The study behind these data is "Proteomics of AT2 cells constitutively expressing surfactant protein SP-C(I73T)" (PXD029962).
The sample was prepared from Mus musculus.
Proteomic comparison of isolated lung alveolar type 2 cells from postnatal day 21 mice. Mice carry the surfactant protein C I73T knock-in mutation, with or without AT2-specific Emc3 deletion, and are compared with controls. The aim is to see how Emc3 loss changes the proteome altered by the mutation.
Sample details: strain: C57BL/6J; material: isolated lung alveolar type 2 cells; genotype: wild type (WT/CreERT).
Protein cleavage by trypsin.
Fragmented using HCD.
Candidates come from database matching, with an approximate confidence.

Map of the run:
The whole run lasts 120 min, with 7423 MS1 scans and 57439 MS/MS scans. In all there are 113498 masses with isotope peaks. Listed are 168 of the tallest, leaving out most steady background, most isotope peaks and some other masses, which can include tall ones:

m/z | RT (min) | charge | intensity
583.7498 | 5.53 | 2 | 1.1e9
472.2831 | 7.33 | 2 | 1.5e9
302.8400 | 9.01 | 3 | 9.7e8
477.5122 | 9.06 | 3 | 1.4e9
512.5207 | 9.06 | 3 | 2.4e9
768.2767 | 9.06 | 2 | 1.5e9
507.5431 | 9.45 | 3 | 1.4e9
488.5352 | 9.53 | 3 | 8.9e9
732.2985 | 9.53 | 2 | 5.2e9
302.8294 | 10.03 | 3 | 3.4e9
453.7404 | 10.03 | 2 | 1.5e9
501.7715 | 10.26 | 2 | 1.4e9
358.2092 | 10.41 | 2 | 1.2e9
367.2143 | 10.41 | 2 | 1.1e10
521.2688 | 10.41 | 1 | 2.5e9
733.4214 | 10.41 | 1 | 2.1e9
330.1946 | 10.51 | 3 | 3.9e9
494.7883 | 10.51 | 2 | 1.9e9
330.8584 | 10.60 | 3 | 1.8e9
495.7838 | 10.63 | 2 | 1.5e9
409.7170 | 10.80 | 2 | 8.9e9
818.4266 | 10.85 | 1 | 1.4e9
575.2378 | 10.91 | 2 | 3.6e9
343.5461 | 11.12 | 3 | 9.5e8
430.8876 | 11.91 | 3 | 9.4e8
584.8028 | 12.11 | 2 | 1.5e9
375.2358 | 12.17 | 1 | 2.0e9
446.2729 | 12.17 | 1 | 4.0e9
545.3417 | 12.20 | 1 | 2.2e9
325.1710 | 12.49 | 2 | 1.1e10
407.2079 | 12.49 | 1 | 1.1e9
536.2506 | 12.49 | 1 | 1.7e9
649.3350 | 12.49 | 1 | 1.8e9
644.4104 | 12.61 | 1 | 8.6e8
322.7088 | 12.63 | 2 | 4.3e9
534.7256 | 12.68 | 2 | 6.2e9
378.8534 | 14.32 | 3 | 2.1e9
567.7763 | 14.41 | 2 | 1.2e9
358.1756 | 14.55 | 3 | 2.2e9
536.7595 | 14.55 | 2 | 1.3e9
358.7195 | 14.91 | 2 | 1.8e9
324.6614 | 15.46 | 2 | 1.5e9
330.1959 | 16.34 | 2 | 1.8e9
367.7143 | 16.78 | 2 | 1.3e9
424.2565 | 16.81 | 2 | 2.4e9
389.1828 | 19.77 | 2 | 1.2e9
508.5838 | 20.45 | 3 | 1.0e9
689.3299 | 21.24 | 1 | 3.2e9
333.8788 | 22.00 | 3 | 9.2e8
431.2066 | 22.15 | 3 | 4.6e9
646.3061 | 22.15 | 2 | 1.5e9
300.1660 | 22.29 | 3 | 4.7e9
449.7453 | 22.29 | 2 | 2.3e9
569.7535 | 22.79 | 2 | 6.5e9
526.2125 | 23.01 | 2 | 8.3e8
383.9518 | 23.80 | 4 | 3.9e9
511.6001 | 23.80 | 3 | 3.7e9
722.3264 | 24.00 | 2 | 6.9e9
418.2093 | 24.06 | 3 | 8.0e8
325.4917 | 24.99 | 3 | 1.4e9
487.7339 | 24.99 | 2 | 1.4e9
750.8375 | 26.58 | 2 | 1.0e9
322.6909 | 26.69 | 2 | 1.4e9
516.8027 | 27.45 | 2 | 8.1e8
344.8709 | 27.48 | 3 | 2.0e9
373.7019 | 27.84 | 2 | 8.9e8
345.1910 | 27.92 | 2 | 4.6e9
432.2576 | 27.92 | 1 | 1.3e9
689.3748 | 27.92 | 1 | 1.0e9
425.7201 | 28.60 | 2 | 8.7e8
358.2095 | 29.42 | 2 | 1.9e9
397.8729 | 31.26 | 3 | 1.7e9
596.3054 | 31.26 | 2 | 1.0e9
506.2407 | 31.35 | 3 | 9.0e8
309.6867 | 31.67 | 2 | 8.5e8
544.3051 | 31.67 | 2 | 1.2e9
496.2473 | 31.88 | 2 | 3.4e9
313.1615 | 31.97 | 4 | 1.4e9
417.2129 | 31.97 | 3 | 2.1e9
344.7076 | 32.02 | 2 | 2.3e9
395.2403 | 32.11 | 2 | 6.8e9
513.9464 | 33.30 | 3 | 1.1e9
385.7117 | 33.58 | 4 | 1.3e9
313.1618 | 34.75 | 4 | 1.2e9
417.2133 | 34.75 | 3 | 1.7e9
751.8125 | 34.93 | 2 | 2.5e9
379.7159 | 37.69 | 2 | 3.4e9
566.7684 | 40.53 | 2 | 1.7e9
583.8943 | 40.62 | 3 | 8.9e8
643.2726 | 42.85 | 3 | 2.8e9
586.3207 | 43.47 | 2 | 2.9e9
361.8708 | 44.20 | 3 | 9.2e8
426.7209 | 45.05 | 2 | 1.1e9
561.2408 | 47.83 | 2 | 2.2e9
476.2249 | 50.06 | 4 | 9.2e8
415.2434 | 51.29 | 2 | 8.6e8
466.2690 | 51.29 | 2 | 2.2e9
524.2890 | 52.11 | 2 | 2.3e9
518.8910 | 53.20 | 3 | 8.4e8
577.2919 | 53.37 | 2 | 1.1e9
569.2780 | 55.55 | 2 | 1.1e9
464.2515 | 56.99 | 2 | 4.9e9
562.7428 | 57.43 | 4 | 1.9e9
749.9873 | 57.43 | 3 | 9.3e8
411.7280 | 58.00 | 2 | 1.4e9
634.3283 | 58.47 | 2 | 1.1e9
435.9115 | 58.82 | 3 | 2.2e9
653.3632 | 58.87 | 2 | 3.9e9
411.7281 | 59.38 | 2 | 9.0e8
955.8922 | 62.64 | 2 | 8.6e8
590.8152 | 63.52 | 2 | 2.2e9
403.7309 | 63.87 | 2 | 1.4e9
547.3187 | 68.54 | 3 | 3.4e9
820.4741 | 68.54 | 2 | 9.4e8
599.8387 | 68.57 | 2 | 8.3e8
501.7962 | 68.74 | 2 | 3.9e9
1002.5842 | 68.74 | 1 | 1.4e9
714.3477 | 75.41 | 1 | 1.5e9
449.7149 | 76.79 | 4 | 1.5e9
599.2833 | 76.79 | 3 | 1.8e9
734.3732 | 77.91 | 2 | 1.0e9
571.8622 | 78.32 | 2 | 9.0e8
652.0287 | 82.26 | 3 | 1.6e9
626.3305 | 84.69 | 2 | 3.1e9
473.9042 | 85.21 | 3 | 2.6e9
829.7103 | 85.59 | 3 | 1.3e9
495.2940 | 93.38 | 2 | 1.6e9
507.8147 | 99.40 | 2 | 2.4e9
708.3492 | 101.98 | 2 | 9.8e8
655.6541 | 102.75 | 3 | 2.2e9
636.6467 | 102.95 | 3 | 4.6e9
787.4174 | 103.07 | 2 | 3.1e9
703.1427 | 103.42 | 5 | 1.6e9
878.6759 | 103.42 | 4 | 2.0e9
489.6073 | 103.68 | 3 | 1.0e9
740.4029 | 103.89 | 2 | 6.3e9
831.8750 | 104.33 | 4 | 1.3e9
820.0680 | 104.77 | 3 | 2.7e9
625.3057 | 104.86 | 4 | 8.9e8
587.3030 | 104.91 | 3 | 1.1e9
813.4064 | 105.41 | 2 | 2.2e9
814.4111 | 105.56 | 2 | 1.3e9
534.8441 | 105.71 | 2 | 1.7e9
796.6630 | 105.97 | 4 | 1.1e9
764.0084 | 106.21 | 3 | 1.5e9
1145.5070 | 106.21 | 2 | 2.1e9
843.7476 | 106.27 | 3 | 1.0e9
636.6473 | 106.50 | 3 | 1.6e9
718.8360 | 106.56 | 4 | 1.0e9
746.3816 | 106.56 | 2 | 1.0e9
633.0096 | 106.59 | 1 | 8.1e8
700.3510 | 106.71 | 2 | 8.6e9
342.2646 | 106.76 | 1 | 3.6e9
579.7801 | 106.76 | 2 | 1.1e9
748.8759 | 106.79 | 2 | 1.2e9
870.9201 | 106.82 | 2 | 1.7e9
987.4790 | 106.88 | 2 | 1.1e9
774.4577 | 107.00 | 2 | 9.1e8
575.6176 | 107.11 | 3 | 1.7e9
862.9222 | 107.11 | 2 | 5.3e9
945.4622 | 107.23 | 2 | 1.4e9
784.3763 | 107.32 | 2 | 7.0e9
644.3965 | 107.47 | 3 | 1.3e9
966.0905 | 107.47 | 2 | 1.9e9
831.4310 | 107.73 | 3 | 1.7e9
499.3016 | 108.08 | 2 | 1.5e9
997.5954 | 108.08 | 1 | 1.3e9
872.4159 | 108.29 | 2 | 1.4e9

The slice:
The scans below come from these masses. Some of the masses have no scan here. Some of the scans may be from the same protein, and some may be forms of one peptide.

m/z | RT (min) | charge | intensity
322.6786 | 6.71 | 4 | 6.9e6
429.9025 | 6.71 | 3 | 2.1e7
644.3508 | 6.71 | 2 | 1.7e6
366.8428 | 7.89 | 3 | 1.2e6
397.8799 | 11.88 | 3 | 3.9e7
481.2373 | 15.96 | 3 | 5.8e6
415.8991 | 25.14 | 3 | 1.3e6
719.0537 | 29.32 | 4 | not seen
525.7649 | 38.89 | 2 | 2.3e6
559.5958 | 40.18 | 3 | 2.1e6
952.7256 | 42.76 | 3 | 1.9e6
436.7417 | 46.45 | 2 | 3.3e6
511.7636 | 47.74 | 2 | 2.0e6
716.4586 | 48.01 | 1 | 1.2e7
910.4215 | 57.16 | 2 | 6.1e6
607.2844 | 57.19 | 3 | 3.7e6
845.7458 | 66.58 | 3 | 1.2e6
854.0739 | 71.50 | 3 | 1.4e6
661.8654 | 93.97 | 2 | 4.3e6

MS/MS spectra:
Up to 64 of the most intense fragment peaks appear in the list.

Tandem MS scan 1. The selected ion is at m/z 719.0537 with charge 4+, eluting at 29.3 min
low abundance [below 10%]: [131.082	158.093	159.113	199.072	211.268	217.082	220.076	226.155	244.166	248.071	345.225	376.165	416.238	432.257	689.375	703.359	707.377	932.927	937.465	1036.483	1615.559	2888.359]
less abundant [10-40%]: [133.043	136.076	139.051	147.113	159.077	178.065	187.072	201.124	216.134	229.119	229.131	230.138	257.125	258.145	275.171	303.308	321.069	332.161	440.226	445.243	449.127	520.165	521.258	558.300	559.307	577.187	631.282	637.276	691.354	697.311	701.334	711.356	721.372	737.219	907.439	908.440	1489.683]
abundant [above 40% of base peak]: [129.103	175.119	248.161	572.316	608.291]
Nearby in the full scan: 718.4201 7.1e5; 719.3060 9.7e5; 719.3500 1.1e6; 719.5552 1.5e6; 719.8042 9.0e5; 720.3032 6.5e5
ID: C[+57.0215]C[+57.0215]QAGC[+57.0215]SSVC[+57.0215]SKPNGPSEGELSGTDTK (confidence 0.90)
Protein: WAP four-disulfide core domain protein 2 (Wfdc2, Q9DAU7)
Matched peaks: 129.103 [y1-H2O], 133.043 [a1], 147.113 [y1], 248.161 [y2], 257.125 [internal-QAG], 258.145 [internal-LSG], 321.069 [b2], 376.165 [internal-C[+57.0215]SK], 449.127 [b3], 520.165 [b4], 521.258 [y5], 577.187 [b5], 608.291 [y6], 703.359 [y7-H2O], 721.372 [y7], 737.219 [b6], 907.439 [y9], 908.440 [y9 isotope], 1036.483 [y10]

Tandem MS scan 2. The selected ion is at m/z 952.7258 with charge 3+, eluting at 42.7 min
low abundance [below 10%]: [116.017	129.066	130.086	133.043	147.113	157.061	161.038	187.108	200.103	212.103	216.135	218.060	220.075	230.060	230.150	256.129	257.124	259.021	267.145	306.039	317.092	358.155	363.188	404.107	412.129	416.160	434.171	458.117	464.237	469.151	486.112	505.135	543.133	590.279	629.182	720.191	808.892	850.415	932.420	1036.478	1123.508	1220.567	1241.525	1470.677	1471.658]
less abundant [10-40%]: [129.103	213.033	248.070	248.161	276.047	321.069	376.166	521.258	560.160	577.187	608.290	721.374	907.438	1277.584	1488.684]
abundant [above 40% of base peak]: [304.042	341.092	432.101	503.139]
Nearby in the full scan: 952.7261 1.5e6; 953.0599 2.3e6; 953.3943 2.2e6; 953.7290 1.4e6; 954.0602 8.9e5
Against scan 1, this peptide measures about 17.03 Da lighter. Shared peaks include scan 1's b2, y1, y2, y5, y6, y7, y9 and y10. Shifted by that mass: scan 1's b3 to 432.101, b4 to 503.139, b5 to 560.160, b6 to 720.191.
ID: C[+57.0215]C[+57.0215]Q[-17.0265]AGC[+57.0215]SSVC[+57.0215]SKPNGPSEGELSGTDTK (confidence 0.75) / anything else (confidence 0.25)
Protein: WAP four-disulfide core domain protein 2 (Wfdc2, Q9DAU7), if the peptide is right
Matched peaks: 129.066 [internal-AG], 129.103 [y1-H2O], 130.086 [y1-NH3], 133.043 [a1], 147.113 [y1], 187.108 [internal-SV], 212.103 [internal-PN], 216.135 [internal-SK], 218.060 [internal-GC[+57.0215]], 220.075 [internal-C[+57.0215]S-CO], 230.060 [internal-C[+57.0215]S-H2O], 230.150 [y2-H2O], 248.070 [internal-C[+57.0215]S], 248.161 [y2], 321.069 [b2], 358.155 [internal-C[+57.0215]SK-H2O], 363.188 [y3], 376.166 [internal-C[+57.0215]SK], 404.107 [a3], 432.101 [b3], 434.171 [internal-C[+57.0215]SSV], 464.237 [y4], 486.112 [b4-NH3], 503.139 [b4], 521.258 [y5], 543.133 [b5-NH3], 560.160 [b5], 590.279 [y6-H2O], 608.290 [y6], 720.191 [b6], 721.374 [y7], 808.892 [y16 2+], 850.415 [y8], 907.438 [y9], 932.420 [y18 2+], 1036.478 [y10], 1123.508 [y11], 1220.567 [y12], 1277.584 [y13], 1470.677 [y15-H2O], 1471.658 [y15-NH3], 1488.684 [y15]

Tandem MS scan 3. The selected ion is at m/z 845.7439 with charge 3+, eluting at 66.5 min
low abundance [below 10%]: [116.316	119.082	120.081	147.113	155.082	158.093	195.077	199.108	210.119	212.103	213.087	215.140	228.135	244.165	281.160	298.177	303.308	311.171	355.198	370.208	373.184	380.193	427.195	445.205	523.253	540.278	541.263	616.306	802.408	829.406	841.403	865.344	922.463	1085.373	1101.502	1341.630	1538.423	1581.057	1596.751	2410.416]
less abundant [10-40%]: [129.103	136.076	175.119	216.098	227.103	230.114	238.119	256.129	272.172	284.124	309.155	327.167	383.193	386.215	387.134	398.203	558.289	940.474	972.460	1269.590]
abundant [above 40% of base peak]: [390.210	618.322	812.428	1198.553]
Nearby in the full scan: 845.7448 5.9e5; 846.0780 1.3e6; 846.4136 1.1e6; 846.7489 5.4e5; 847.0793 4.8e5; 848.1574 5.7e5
ID: TQSQLPADVPGTAAPEC[+57.0215]PVTENPR (confidence 0.99)
Protein: Protein DOP1B (Dop1b, Q3UHQ6)
Matched peaks: 155.082 [internal-PG], 158.093 [y1-NH3], 175.119 [y1], 199.108 [internal-PE-CO], 212.103 [b2-H2O], 213.087 [b2-NH3], 216.098 [internal-QS], 227.103 [internal-PE], 230.114 [b2], 238.119 [internal-PGT-H2O], 256.129 [internal-PGT], 272.172 [y2], 284.124 [internal-PAD], 298.177 [internal-PVT], 327.167 [internal-PGTA], 355.198 [internal-VPGT], 383.193 [internal-PADV], 386.215 [y3], 387.134 [internal-PEC[+57.0215]], 398.203 [y7-NH3 2+], 427.195 [b4-H2O], 445.205 [b4], 540.278 [b5-H2O], 541.263 [b5-NH3], 558.289 [b5], 616.306 [y5], 812.428 [y7], 841.403 [b8], 922.463 [b9-H2O], 940.474 [b9], 972.460 [y8], 1101.502 [y9], 1198.553 [y10], 1269.590 [y11]

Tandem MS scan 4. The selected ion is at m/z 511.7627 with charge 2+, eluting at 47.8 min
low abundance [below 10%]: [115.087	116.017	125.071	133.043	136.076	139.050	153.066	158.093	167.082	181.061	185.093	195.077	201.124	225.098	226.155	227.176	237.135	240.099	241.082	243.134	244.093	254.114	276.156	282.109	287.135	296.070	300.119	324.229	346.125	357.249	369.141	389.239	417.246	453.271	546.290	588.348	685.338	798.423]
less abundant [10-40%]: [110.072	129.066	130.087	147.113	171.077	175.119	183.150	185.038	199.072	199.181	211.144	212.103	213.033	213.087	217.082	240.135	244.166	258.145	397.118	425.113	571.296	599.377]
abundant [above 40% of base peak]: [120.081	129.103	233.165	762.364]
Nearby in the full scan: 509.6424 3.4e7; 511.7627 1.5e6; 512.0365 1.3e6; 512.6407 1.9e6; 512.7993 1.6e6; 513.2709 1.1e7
ID: FISEEIER (confidence 0.95)
Protein: Nesprin-2 (Syne2, Q6ZWQ0)
Matched peaks: 120.081 [Imm-F], 158.093 [y1-NH3], 175.119 [y1], 233.165 [a2], 287.135 [y2-NH3], 346.125 [internal-SEE], 417.246 [y3], 546.290 [y4], 762.364 [y6]

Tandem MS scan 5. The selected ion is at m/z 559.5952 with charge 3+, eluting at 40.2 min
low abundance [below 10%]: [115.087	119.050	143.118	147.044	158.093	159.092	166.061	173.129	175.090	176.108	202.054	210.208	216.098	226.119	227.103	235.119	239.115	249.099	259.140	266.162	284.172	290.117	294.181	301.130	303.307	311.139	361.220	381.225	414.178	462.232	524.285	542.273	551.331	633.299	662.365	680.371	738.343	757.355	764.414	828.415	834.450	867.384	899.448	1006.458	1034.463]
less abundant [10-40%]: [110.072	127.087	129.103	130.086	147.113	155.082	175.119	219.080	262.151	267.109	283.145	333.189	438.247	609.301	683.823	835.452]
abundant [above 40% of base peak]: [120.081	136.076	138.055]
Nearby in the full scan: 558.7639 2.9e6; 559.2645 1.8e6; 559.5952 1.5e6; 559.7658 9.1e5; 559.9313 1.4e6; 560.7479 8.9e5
ID: YFTNQREEFEGTR (confidence 0.99)
Protein: Nesprin-2 (Syne2, Q6ZWQ0)
Matched peaks: 120.081 [Imm-F], 136.076 [Imm-Y], 158.093 [y1-NH3], 175.119 [y1], 216.098 [internal-TN], 259.140 [y2-NH3], 283.145 [a2], 311.139 [b2], 333.189 [y3], 462.232 [y4], 609.301 [y5], 633.299 [y10 2+], 683.823 [y11 2+], 738.343 [y6], 757.355 [y12 2+], 867.384 [y7], 1006.458 [y8-NH3]

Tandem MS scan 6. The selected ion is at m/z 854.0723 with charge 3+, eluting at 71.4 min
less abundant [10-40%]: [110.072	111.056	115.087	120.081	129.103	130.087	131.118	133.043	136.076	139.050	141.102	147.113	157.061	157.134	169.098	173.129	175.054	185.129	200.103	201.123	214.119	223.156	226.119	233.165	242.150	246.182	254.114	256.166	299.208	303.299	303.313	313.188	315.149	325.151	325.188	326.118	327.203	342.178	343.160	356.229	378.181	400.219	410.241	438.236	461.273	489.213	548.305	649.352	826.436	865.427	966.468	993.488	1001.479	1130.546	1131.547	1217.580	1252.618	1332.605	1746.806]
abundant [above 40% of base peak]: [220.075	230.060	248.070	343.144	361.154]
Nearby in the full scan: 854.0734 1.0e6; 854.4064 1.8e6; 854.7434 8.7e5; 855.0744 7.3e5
ID: C[+57.0215]SLQAAAILDANDSHQTDTSSQVK (confidence 0.99)
Protein: Signal recognition particle subunit SRP68 (Srp68, Q8BMA6)
Matched peaks: 110.072 [Imm-H], 129.103 [y1-H2O], 130.087 [y1-NH3], 133.043 [a1], 147.113 [y1], 157.134 [internal-AI-CO], 173.129 [internal-SL-CO], 185.129 [internal-AI], 200.103 [internal-QA], 201.123 [internal-SL], 214.119 [internal-AAA], 220.075 [a2], 230.060 [b2-H2O], 242.150 [internal-LQ], 246.182 [y2], 248.070 [b2], 256.166 [internal-AAI], 313.188 [internal-LQA], 327.203 [internal-AAAI], 342.178 [internal-QAAA], 343.144 [b3-H2O], 356.229 [y3-H2O], 361.154 [b3], 400.219 [internal-SLQA], 461.273 [y4], 489.213 [b4], 548.305 [y5], 649.352 [y6], 865.427 [y8], 993.488 [y9], 1130.546 [y10], 1131.547 [y10 isotope], 1217.580 [y11], 1332.605 [y12]

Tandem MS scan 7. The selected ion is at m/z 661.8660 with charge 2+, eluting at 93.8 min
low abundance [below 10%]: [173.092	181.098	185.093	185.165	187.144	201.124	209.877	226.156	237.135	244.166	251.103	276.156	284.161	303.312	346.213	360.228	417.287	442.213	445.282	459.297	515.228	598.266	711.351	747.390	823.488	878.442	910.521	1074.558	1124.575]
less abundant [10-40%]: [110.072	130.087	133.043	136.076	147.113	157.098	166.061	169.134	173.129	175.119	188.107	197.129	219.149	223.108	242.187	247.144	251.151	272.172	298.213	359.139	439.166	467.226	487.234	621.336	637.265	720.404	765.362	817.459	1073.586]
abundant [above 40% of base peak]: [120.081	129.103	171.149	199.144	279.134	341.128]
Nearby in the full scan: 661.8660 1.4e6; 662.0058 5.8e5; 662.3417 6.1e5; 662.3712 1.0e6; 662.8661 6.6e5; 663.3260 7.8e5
ID: VVVFIKPTC[+57.0215]PY (confidence 0.99)
Protein: Glutaredoxin-1 (Glrx, Q9QUH0)
Matched peaks: 120.081 [Imm-F], 133.043 [Imm-C(cam)], 136.076 [Imm-Y], 171.149 [a2], 199.144 [b2], 279.134 [y2], 298.213 [b3], 341.128 [internal-PTC[+57.0215]-H2O], 346.213 [internal-VVF], 359.139 [internal-PTC[+57.0215]], 360.228 [internal-VFI], 417.287 [a4], 439.166 [y3], 445.282 [b4], 459.297 [internal-VVFI], 487.234 [internal-KPTC[+57.0215]], 637.265 [y5], 765.362 [y6], 878.442 [y7], 1124.575 [y9]

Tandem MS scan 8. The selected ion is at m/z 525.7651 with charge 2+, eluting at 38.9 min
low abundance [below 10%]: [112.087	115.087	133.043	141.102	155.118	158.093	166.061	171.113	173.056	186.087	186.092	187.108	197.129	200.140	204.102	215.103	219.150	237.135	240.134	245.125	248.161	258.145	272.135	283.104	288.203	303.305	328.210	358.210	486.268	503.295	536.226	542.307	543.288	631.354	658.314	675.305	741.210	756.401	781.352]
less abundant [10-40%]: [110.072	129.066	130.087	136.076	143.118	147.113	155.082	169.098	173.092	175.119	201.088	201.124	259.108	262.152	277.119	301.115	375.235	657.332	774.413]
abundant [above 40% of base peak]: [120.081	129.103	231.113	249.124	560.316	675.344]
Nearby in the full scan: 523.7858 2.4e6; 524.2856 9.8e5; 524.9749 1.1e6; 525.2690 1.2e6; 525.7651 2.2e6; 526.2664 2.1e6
ID: EFVDGQISR (confidence 0.99)
Protein: Nesprin-2 (Syne2, Q6ZWQ0)
Matched peaks: 112.087 [Imm-R-NH3], 120.081 [Imm-F], 158.093 [y1-NH3], 173.056 [internal-DG], 175.119 [y1], 186.087 [internal-GQ], 187.108 [internal-VD-CO], 201.124 [internal-IS], 215.103 [internal-VD], 245.125 [y2-NH3], 249.124 [a2], 259.108 [b2-H2O], 262.152 [y2], 277.119 [b2], 301.115 [internal-DGQ], 358.210 [y3-NH3], 375.235 [y3], 486.268 [y4-NH3], 503.295 [y4], 542.307 [y5-H2O], 543.288 [y5-NH3], 560.316 [y5], 657.332 [y6-H2O], 658.314 [y6-NH3], 675.344 [y6], 756.401 [y7-H2O], 774.413 [y7]

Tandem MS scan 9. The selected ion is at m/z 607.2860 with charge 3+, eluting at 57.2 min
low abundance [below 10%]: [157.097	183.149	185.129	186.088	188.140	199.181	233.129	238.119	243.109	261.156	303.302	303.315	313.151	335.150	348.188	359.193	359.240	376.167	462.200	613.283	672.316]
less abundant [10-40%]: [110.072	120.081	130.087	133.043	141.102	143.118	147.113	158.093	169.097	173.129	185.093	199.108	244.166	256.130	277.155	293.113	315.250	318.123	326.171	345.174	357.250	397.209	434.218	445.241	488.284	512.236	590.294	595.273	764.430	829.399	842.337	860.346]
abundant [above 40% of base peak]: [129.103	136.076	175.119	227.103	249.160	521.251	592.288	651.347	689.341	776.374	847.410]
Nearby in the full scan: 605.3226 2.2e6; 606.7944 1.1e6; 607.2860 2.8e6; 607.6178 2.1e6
ID: PEVADTC[+57.0215]SLASPASVC[+57.0215]R (confidence 0.99)
Protein: Leukotriene A-4 hydrolase (Lta4h, P24527)
Matched peaks: 133.043 [Imm-C(cam)], 141.102 [internal-PA-CO], 157.097 [internal-SP-CO], 158.093 [y1-NH3], 169.097 [internal-PA], 175.119 [y1], 185.093 [internal-SP], 185.129 [internal-LA], 199.108 [a2], 227.103 [b2], 238.119 [internal-ASP-H2O], 256.130 [internal-ASP], 318.123 [y2-NH3], 326.171 [b3], 335.150 [y2], 345.174 [y6 2+], 359.193 [internal-SLAS], 397.209 [b4], 434.218 [y3], 462.200 [internal-TC[+57.0215]SL], 512.236 [b5], 521.251 [y4], 592.288 [y5], 595.273 [b6-H2O], 613.283 [b6], 672.316 [y6-NH3], 689.341 [y6], 776.374 [y7], 829.399 [y8-H2O], 842.337 [b8-H2O], 847.410 [y8], 860.346 [b8]

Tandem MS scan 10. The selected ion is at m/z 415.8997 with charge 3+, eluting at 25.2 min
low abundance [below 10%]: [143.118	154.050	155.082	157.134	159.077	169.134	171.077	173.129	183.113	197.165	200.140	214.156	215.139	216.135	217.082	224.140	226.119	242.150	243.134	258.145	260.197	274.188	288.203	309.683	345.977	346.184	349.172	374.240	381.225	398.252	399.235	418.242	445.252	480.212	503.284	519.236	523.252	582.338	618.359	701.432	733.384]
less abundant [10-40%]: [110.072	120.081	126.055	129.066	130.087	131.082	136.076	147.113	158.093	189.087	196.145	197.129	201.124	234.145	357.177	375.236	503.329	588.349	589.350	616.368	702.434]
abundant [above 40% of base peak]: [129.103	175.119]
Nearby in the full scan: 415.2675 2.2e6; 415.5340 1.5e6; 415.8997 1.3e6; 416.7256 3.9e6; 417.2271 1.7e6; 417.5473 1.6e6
ID: QILSADDKTVR (confidence 0.99)
Protein: Serine-threonine kinase receptor-associated protein (Strap, Q9Z1Z2)
Matched peaks: 158.093 [y1-NH3], 175.119 [y1], 214.156 [a2], 224.140 [b2-H2O], 242.150 [b2], 274.188 [y2], 309.683 [y5 2+], 375.236 [y3], 503.329 [y4], 618.359 [y5], 733.384 [y6]

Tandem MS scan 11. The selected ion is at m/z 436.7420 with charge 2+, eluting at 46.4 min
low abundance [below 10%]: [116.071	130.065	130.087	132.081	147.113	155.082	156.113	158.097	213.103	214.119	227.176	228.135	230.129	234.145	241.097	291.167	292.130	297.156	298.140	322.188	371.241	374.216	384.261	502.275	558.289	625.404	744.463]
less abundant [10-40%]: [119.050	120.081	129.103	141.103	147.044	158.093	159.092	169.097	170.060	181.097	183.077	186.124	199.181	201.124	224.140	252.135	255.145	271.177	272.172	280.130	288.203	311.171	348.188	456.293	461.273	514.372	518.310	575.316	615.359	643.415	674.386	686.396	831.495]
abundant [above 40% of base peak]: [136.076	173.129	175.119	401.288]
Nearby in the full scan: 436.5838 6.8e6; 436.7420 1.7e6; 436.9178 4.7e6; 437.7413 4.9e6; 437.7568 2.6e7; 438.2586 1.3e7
ID: WALQAGAR (confidence 0.90)
Protein: UDP-N-acetylhexosamine pyrophosphorylase-like protein 1 (Uap1l1, Q3TW96)
Matched peaks: 158.093 [y1-NH3], 159.092 [Imm-W], 175.119 [y1], 230.129 [a2], 374.216 [y4], 502.275 [y5], 615.359 [y6], 686.396 [y7]

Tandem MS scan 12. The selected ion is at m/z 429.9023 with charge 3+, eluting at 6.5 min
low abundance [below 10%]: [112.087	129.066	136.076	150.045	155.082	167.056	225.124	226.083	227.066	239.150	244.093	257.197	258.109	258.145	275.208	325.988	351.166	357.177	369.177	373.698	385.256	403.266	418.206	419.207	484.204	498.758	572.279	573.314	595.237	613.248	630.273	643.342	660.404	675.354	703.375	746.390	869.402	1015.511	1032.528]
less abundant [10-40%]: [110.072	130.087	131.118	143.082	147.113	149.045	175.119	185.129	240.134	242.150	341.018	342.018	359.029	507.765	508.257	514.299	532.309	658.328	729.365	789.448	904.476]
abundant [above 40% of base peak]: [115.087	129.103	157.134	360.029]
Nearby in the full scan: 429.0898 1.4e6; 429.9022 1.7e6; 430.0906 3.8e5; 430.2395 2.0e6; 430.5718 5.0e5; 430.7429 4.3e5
ID: AALQDEKEQKK (confidence 0.99)
Protein: Cytochrome P450 4B1 (Cyp4b1, Q64462)
Matched peaks: 115.087 [a2], 129.103 [y1-H2O], 130.087 [y1-NH3], 143.082 [b2], 147.113 [y1], 257.197 [y2-H2O], 258.145 [y4-NH3 2+], 275.208 [y2], 357.177 [internal-LQD], 385.256 [y3-H2O], 403.266 [y3], 507.765 [y8-H2O 2+], 508.257 [y8-NH3 2+], 514.299 [y4-H2O], 532.309 [y4], 573.314 [y9 2+], 660.404 [y5], 789.448 [y6], 904.476 [y7], 1015.511 [y8-NH3], 1032.528 [y8]

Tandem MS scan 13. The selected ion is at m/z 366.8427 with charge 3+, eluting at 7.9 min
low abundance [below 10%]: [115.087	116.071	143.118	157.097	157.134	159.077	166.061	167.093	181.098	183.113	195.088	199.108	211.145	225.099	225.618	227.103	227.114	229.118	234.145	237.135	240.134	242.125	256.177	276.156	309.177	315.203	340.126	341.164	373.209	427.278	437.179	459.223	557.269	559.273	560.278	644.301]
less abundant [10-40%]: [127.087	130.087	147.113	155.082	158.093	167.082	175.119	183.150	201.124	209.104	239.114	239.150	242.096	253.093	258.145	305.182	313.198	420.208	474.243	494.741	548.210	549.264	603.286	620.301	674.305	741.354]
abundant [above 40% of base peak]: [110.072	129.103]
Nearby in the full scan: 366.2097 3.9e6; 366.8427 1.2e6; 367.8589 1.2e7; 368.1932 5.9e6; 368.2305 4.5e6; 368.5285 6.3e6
ID: QMVHEGNQR (confidence 0.85) / HM[+15.9949]RTHSGEK (confidence 0.05)
Different peptides fit this precursor.
Protein: Nesprin-2 (Syne2, Q6ZWQ0)
Matched peaks for the first candidate: 110.072 [Imm-H], 158.093 [y1-NH3], 175.119 [y1], 242.096 [b2-H2O], 341.164 [b3-H2O], 420.208 [y7 2+], 474.243 [y4], 603.286 [y5]

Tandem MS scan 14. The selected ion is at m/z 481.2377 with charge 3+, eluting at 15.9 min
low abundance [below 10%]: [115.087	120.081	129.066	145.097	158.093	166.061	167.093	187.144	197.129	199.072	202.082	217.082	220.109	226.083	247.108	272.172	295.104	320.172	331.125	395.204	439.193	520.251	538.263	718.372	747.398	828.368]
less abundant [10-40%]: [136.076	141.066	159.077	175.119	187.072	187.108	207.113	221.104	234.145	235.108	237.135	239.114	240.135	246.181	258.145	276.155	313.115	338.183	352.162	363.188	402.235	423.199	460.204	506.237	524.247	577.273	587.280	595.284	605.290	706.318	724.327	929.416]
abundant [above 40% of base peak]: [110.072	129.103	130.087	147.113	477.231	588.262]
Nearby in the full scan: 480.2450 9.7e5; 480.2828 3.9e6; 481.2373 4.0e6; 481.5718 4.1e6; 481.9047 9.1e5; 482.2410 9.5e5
ID: ADVHTAELQNSEK (confidence 0.99)
Protein: Nesprin-2 (Syne2, Q6ZWQ0)
Matched peaks: 110.072 [Imm-H], 129.103 [y1-H2O], 130.087 [y1-NH3], 147.113 [y1], 159.077 [a2], 187.072 [b2], 199.072 [internal-SE-H2O], 202.082 [internal-NS], 217.082 [internal-SE], 221.104 [internal-HT-H2O], 237.135 [internal-VH], 239.114 [internal-HT], 258.145 [a3], 276.155 [y2], 313.115 [internal-NSE-H2O], 320.172 [internal-VHT-H2O], 331.125 [internal-NSE], 338.183 [internal-VHT], 352.162 [internal-DVH], 363.188 [y3], 395.204 [a4], 423.199 [b4], 439.193 [internal-HTAE], 460.204 [y4-NH3], 477.231 [y4], 506.237 [b5-H2O], 524.247 [b5], 577.273 [b6-H2O], 587.280 [y5-H2O], 588.262 [y5-NH3], 595.284 [b6], 605.290 [y5], 706.318 [b7-H2O], 718.372 [y6], 724.327 [b7]

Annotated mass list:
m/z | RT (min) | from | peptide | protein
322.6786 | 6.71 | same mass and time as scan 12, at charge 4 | AALQDEKEQKK | Cyp4b1
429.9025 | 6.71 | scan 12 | AALQDEKEQKK | Cyp4b1
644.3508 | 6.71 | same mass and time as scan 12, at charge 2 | AALQDEKEQKK | Cyp4b1
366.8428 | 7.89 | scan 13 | QMVHEGNQR | Syne2
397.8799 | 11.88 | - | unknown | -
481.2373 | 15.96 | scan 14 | ADVHTAELQNSEK | Syne2
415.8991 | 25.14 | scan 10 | QILSADDKTVR | Strap
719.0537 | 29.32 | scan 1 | C[+57.0215]C[+57.0215]QAGC[+57.0215]SSVC[+57.0215]SKPNGPSEGELSGTDTK | Wfdc2
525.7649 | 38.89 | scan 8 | EFVDGQISR | Syne2
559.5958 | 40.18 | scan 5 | YFTNQREEFEGTR | Syne2
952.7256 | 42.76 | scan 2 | C[+57.0215]C[+57.0215]Q[-17.0265]AGC[+57.0215]SSVC[+57.0215]SKPNGPSEGELSGTDTK (uncertain) | Wfdc2, if the peptide is right
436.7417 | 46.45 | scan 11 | WALQAGAR | Uap1l1
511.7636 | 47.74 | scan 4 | FISEEIER | Syne2
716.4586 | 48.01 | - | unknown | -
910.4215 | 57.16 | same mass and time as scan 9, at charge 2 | PEVADTC[+57.0215]SLASPASVC[+57.0215]R | Lta4h
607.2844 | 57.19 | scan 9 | PEVADTC[+57.0215]SLASPASVC[+57.0215]R | Lta4h
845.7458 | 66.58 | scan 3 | TQSQLPADVPGTAAPEC[+57.0215]PVTENPR | Dop1b
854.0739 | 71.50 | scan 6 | C[+57.0215]SLQAAAILDANDSHQTDTSSQVK | Srp68
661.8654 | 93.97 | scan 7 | VVVFIKPTC[+57.0215]PY | Glrx

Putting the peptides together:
- Scans 4, 5, 8, 13 and 14: 5 peptides of Nesprin-2 (Syne2, Q6ZWQ0). These scans cover residues 3464-3471, 4662-4674, 5765-5773, 6204-6212 and 6229-6241 of its 6874 residues.